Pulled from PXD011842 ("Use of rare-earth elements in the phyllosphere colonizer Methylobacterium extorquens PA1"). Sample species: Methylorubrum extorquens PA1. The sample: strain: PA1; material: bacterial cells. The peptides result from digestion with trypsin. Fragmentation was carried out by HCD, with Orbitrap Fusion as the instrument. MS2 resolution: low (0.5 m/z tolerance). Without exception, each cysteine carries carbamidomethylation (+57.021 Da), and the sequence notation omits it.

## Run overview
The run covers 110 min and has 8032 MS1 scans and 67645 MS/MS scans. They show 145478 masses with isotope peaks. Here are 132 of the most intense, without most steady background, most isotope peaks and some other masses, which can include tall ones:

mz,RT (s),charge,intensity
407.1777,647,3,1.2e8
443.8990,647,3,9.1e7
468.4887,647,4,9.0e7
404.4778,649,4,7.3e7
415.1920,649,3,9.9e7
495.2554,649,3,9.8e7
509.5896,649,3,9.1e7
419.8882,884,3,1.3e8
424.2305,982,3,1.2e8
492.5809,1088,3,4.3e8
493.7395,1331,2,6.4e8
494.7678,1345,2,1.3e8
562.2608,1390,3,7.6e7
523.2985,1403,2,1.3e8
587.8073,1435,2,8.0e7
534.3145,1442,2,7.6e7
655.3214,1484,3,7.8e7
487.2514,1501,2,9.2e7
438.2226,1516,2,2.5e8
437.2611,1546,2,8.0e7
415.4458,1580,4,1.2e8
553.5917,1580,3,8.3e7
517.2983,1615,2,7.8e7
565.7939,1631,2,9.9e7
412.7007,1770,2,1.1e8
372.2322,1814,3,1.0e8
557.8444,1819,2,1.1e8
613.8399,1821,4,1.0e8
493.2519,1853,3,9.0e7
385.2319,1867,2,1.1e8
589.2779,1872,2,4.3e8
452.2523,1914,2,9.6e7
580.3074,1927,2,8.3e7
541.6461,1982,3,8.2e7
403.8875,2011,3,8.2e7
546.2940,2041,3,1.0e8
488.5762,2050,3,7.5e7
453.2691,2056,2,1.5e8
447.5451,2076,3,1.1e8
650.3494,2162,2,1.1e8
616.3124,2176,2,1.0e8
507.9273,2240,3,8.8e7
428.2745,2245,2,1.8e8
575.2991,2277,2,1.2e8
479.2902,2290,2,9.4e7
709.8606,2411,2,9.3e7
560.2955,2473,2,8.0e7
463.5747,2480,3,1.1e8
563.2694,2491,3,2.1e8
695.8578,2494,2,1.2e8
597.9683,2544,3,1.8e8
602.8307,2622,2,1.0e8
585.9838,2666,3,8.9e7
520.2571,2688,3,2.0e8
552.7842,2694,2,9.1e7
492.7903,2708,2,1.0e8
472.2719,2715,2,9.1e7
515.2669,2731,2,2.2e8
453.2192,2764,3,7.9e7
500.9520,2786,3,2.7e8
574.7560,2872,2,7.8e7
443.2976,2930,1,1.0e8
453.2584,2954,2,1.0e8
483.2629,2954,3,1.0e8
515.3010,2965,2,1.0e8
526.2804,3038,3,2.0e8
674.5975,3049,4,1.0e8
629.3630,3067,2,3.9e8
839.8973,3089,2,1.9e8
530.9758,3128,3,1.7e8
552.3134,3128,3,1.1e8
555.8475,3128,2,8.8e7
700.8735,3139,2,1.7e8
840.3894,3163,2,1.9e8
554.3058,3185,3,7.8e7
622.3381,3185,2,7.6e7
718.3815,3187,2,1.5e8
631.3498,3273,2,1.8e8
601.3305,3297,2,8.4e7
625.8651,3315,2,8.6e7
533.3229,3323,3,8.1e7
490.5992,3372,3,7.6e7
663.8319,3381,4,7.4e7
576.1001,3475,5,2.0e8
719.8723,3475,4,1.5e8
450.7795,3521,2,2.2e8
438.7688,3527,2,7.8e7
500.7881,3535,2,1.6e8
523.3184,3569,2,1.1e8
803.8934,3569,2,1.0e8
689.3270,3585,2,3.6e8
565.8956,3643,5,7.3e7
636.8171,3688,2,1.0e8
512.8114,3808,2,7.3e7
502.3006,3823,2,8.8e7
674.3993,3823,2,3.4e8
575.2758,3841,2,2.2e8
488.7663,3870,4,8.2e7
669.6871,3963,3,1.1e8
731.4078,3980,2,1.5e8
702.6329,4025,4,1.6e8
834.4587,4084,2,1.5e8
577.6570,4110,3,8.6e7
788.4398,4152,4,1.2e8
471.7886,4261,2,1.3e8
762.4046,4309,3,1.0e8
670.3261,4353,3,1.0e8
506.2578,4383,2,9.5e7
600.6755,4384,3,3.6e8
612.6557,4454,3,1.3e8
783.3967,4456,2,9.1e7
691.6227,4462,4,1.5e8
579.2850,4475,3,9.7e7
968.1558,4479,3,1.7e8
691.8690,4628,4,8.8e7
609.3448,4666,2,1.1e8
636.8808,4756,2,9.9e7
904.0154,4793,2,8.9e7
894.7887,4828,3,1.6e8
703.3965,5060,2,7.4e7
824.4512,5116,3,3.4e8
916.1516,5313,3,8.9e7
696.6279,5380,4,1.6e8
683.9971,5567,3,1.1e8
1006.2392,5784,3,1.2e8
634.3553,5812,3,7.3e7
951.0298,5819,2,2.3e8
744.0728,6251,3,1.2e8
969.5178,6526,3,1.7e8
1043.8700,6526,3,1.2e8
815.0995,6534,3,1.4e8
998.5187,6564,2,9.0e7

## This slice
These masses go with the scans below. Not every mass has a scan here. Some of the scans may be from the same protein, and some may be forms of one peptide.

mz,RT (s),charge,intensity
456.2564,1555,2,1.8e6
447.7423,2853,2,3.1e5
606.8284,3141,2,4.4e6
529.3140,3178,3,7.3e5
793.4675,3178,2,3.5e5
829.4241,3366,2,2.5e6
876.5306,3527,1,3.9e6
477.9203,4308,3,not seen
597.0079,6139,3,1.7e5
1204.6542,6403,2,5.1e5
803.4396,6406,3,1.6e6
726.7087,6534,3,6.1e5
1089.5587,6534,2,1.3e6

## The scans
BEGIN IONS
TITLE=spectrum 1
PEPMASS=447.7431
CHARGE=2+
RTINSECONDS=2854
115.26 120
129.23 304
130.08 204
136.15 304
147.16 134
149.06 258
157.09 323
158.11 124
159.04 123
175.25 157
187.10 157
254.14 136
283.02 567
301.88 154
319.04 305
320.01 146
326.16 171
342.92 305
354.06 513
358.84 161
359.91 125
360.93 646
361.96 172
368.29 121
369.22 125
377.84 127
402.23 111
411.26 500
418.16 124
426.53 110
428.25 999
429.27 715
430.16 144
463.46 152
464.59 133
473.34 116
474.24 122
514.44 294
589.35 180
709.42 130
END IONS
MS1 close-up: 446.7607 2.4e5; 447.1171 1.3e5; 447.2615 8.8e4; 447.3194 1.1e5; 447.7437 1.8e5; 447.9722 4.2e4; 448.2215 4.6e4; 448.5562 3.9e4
Annotated peaks: y4 (428.25) | b3 (283.02) | b4 (354.06) | y1-H2O (157.09) | y1 (175.25) | y7-NH3 (709.42)
Candidate peptides:
1. [-17.0265]-QGNALPGVR: good, 95%
From: Iron-sulfur cluster carrier protein (Mchl_5025, B7KTZ9, Methylorubrum extorquens)

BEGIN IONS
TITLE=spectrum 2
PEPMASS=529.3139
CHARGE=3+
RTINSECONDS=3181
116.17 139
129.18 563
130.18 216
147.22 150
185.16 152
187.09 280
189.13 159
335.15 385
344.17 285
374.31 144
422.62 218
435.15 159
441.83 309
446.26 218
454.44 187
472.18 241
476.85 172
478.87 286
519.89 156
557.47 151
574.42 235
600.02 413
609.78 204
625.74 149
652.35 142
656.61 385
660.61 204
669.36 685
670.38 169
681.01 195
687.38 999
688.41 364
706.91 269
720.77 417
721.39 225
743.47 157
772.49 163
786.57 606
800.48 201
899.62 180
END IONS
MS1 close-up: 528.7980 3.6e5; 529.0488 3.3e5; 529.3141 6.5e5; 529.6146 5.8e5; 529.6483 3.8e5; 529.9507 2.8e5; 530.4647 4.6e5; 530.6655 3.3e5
Annotated peaks: y6 or b6 (687.38) | b6-H2O or y6-H2O (669.36) | y7 (786.57) | a1 or y1-H2O (129.18) | b13^2 (720.77) | b6^2 or y6^2 (344.17) | b4 (472.18) | y5 (574.42) | y4 (446.26) | b7 (800.48) | y8 or b8 (899.62) | y1 (147.22)
Candidate peptides:
1. RLTTQSLVIQDALK: firm, 99%
From: Carbonic anhydrase (BK022_17445, A0A1S1NY64, Methylorubrum extorquens)

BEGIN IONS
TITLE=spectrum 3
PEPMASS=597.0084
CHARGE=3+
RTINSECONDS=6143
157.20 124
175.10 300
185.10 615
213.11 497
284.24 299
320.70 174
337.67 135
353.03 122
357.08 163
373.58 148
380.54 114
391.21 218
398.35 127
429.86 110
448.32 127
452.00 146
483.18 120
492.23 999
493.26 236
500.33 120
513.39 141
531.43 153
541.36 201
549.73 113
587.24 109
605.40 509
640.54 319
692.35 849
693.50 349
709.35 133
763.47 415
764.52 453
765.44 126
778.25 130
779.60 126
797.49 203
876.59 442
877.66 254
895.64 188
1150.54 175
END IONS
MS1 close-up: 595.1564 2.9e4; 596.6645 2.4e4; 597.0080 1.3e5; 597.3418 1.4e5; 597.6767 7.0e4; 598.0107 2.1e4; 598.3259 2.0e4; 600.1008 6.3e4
Annotated peaks: y4 (492.23) | y6 (692.35) | a2 (185.10) | y5 (605.40) | b2 (213.11) | y8 (876.59) | y7 (763.47) | y6 iso1 (693.50) | b14-H2O^2 or b7 (640.54) | y1 (175.10) | b3 (284.24) | y8 iso1 (877.66) | y4 iso1 (493.26) | y3 (391.21) | b6 (541.36) | b7^2 (320.70) | a6 (513.39) | b8-H2O (709.35) | b10-H2O^2 (448.32) | y1-H2O (157.20) | b12^2 (549.73)
Candidate peptides:
1. VLALSGVSSVLASLTSER: firm, 99%
From: Iron-sulfur cluster carrier protein (Mchl_5025, B7KTZ9, Methylorubrum extorquens)

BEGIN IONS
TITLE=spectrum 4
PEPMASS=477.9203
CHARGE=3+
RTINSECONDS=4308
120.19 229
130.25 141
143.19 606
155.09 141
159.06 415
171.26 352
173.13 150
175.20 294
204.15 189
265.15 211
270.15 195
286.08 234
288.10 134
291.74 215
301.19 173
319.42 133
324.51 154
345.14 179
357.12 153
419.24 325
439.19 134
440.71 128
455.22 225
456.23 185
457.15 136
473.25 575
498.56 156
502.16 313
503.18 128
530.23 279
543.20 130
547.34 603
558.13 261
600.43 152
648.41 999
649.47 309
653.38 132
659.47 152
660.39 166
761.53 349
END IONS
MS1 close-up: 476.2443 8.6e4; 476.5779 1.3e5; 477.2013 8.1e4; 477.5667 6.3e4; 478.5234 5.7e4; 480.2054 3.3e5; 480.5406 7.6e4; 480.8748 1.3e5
Annotated peaks: y5 (648.41) | y4 (547.34) | y6 (761.53) | y3 (419.24) | y5 iso1 (649.47) | y1 (175.20) | b3 (286.08) | b6-H2O^2 (291.74) | b6 (600.43) | b2 (155.09) | b7-H2O (653.38)
Candidate peptides:
1. GPMVQSAITQMLR: firm, 99%
From: Iron-sulfur cluster carrier protein (Mchl_5025, B7KTZ9, Methylorubrum extorquens)

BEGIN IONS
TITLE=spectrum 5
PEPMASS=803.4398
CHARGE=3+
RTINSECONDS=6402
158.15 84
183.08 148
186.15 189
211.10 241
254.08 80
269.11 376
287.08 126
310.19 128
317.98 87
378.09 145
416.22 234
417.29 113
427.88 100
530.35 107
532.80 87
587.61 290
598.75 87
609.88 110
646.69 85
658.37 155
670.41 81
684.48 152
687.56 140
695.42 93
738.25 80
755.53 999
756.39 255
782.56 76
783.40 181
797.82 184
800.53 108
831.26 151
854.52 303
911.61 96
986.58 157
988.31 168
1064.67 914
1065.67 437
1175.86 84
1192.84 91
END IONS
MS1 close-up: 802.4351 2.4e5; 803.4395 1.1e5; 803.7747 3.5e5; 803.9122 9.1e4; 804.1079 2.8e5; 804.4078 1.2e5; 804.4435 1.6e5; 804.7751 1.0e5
Annotated peaks: y7 (755.53) | y10 (1064.67) | y10 iso1 (1065.67) | b3-H2O (269.11) | y8 (854.52) | y5 (587.61) | y7 iso1 (756.39) | b4-H2O (416.22) | b2 (186.15) | precursor-H2O^3 (797.82) | b8-NH3 (783.40) | y19^2 (988.31) | b10 (986.58) | y6 (658.37) | b7 (687.56) | b3 (287.08) | b8 (800.53) | y8^2 (427.88) | y11 (1192.84) | y10^2 (532.80) | y12^2 (646.69) | a2 or y1-NH3 (158.15) | b7-NH3 (670.41) | b8-H2O (782.56)
Candidate peptides:
1. NATFPGVIGEMVQPIVPAVLEAR: firm, 99%
From: Carbonic anhydrase (BK022_17445, A0A1S1NY64, Methylorubrum extorquens)

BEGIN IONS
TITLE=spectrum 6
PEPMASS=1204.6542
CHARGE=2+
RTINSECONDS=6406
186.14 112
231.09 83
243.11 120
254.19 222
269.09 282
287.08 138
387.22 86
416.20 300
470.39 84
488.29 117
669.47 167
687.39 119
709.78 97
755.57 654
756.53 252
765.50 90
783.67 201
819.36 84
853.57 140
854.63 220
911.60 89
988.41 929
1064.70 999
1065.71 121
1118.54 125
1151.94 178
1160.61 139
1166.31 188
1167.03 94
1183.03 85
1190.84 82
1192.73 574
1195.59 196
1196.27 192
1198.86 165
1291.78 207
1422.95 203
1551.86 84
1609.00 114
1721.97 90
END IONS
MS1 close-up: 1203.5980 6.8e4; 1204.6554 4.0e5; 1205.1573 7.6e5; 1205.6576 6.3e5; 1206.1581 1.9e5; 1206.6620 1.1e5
Same neutral mass as scan 5, at another charge and at about the same time. Recurring here: that scan's b2, b3, b7, y7, y8, y10, y11 and y19^2.
Annotated peaks: y10 (1064.70) | y19^2 (988.41) | y7 (755.57) | y11 (1192.73) | b4-H2O (416.20) | b3-H2O (269.09) | y7 iso1 (756.53) | y8 (854.63) | y12 (1291.78) | y13 (1422.95) | precursor-H2O^2 (1195.59) | b7-H2O (669.47) | b3 (287.08) | y10 iso1 (1065.71) | b7 (687.39) | y4 (488.29) | y15 (1609.00) | b2 (186.14) | y16 (1721.97) | y4-H2O (470.39) | y14 (1551.86)
Candidate peptides:
1. NATFPGVIGEMVQPIVPAVLEAR: firm, 99%
From: Carbonic anhydrase (BK022_17445, A0A1S1NY64, Methylorubrum extorquens)

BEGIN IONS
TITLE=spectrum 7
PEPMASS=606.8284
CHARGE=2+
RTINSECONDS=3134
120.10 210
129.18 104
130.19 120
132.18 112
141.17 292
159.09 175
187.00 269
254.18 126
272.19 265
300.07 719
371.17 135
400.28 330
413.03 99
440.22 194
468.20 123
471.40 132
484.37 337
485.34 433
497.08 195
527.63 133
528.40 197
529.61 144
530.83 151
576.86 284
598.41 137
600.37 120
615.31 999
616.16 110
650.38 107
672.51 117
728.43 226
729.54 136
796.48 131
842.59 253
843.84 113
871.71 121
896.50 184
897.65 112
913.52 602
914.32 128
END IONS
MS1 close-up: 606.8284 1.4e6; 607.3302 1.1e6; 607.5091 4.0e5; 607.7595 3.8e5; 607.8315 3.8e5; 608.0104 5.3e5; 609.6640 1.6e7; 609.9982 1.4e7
Annotated peaks: y7 (615.31) | b2 (300.07) | y10 (913.52) | b4 (485.34) | y4 (400.28) | a2 (272.19) | y9 (842.59) | y8 (728.43) | y6 (528.40) | y10-NH3 (896.50) | W immonium (159.09) | y8 iso1 (729.54) | b3 (371.17) | y5 (471.40) | b8-NH3 (796.48) | y10 iso1 (914.32) | b4-NH3 (468.20) | y10-NH3 iso1 (897.65) | y7 iso1 (616.16)
Candidate peptides:
1. LWANLSGAPAGR: firm, 99%
From: Iron-sulfur cluster carrier protein (Mchl_5025, B7KTZ9, Methylorubrum extorquens)

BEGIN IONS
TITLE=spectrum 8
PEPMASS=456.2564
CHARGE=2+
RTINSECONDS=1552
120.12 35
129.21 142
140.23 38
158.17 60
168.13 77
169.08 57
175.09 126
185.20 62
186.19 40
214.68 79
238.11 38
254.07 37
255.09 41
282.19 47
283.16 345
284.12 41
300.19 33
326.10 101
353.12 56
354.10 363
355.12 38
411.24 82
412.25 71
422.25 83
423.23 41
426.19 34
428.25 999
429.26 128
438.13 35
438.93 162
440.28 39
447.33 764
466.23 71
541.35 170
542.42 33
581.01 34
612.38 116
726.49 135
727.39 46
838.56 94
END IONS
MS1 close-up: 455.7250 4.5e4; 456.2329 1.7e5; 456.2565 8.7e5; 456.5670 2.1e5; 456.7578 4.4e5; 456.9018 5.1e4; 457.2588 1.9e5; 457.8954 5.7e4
Relative to scan 1, this peptide measures about 17.03 Da heavier. Recurring here: scan 1's y1 and y4. Shifted by that mass: scan 1's b3 to 300.19.
Annotated peaks: y4 (428.25) | precursor-H2O^2 (447.33) | b4-NH3 (354.10) | b3-NH3 (283.16) | y5 (541.35) | y7 (726.49) | y4 iso1 (429.26) | y1 (175.09) | y6 (612.38) | y4-NH3 (411.24) | y4^2 (214.68) | b2-H2O (168.13) | b5-H2O (466.23) | b4-H2O (353.12) | b3-H2O (282.19) | y7 iso1 (727.39) | b4-NH3 iso1 (355.12) | y5 iso1 (542.42) | b3 (300.19)
Candidate peptides:
1. QGNALPGVR: firm, 99%
From: Iron-sulfur cluster carrier protein (Mchl_5025, B7KTZ9, Methylorubrum extorquens)

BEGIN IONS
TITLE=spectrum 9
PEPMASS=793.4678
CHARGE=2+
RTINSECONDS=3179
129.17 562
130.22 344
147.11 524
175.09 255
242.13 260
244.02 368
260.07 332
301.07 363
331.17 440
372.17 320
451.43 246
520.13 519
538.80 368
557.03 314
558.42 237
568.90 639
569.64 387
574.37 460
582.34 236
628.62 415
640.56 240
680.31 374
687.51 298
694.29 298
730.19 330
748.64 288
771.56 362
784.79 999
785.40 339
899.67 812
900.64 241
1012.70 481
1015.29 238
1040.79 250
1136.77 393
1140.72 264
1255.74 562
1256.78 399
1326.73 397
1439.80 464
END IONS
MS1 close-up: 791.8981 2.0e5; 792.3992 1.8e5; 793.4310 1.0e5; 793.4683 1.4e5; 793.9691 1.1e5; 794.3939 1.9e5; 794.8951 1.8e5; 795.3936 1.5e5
Annotated peaks: precursor-H2O^2 (784.79) | y8 (899.67) | a1 (129.17) | b11 (1255.74) | y1 (147.11) | b9 (1012.70) | b13 (1439.80) | y5 (574.37) | y3 (331.17) | b11^2 (628.62) | b11 iso1 (1256.78) | b12 (1326.73) | y2 (260.07) | y6 or b6 (687.51) | b10 (1140.72) | a2 or y2-H2O (242.13) | y8 iso1 (900.64) | b5-H2O (582.34)
Candidate peptides:
1. RLTTQSLVIQDALK: firm, 99%
From: Carbonic anhydrase (BK022_17445, A0A1S1NY64, Methylorubrum extorquens)

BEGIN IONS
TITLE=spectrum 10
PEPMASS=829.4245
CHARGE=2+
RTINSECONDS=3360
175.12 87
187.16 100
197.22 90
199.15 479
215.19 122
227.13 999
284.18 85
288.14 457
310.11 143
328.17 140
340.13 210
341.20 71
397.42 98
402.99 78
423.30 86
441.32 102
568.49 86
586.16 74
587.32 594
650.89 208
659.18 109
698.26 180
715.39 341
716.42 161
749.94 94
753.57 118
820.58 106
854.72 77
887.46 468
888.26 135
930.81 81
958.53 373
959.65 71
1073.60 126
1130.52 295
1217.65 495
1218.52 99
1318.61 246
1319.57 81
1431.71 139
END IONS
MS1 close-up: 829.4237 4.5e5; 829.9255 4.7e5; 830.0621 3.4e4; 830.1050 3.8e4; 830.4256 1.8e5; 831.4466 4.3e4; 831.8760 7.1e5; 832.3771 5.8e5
Annotated peaks: b2 (227.13) | y5 (587.32) | y12 (1217.65) | a2 (199.15) | y8 (887.46) | y2 (288.14) | y9 (958.53) | y6 (715.39) | y11 (1130.52) | y13 (1318.61) | b3 (340.13) | y13-H2O^2 (650.89) | y6 iso1 (716.42) | y14 (1431.71) | y8 iso1 (888.26) | y10 (1073.60) | b8-H2O (753.57) | precursor-H2O^2 (820.58) | b4 (441.32) | y12 iso1 (1218.52) | y1 (175.12) | b4-H2O (423.30) | y13 iso1 (1319.57) | y9 iso1 (959.65)
Candidate peptides:
1. LLLTSGDAGDQPSDLR: firm, 99%
From: Response regulator (BK022_16860, A0A1S1P3W7, Methylorubrum extorquens)

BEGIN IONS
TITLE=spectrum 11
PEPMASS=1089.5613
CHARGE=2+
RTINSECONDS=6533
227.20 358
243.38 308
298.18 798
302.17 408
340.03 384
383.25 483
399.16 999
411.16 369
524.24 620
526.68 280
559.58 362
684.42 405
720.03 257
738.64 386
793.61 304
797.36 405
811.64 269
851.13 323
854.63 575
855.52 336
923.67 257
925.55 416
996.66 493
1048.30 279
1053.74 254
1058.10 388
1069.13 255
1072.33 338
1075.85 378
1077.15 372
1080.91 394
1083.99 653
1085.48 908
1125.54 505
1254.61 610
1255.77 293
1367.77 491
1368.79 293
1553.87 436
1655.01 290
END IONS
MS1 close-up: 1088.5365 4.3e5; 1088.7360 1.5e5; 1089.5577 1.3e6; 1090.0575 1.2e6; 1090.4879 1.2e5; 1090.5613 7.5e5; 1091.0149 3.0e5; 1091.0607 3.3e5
Annotated peaks: y4 (399.16) | b3 (298.18) | b5 (524.24) | y12 (1254.61) | y8 (854.63) | y11 (1125.54) | y10 (996.66) | y13 (1367.77) | a4 (383.25) | y14 (1553.87) | y9 (925.55) | y3 (302.17) | y7 (797.36) | y6 (684.42) | precursor-H2O^2 (1080.91) | b4 (411.16) | y8 iso1 (855.52) | b7-H2O (793.61) | y12 iso1 (1255.77) | y13 iso1 (1368.79) | y15 (1655.01) | b7 (811.64) | b9 (1053.74)
Candidate peptides:
1. APEILTWLEEAAGLREPPEG: firm, 99%
From: Response regulator (BK022_16860, A0A1S1P3W7, Methylorubrum extorquens)

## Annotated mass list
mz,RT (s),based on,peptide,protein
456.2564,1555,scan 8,QGNALPGVR,Iron-sulfur cluster carrier protein (B7KTZ9)
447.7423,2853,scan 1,[-17.0265]-QGNALPGVR,Iron-sulfur cluster carrier protein (B7KTZ9)
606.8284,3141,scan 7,LWANLSGAPAGR,Iron-sulfur cluster carrier protein (B7KTZ9)
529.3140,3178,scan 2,RLTTQSLVIQDALK,Carbonic anhydrase (A0A1S1NY64)
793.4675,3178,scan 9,RLTTQSLVIQDALK,Carbonic anhydrase (A0A1S1NY64)
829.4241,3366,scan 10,LLLTSGDAGDQPSDLR,Response regulator (A0A1S1P3W7)
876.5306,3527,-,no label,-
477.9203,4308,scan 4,GPMVQSAITQMLR,Iron-sulfur cluster carrier protein (B7KTZ9)
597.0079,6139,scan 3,VLALSGVSSVLASLTSER,Iron-sulfur cluster carrier protein (B7KTZ9)
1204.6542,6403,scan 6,NATFPGVIGEMVQPIVPAVLEAR,Carbonic anhydrase (A0A1S1NY64)
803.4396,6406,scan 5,NATFPGVIGEMVQPIVPAVLEAR,Carbonic anhydrase (A0A1S1NY64)
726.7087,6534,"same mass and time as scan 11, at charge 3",APEILTWLEEAAGLREPPEG,Response regulator (A0A1S1P3W7)
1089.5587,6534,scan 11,APEILTWLEEAAGLREPPEG,Response regulator (A0A1S1P3W7)

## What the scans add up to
- Scans 1, 3, 4, 7 and 8: 4 peptides of Iron-sulfur cluster carrier protein (Mchl_5025, B7KTZ9, Methylorubrum extorquens). These scans cover residues 66-83, 107-115, 204-216 and 356-367 of its 375 residues.
- Scans 2, 5, 6 and 9: 2 peptides of Carbonic anhydrase (BK022_17445, A0A1S1NY64, Methylorubrum extorquens). These scans cover residues 166-188 and 209-222 of its 246 residues.
- Scans 10 and 11: 2 peptides of Response regulator (BK022_16860, A0A1S1P3W7, Methylorubrum extorquens). These scans cover residues 88-103 and 115-134 of its 134 residues.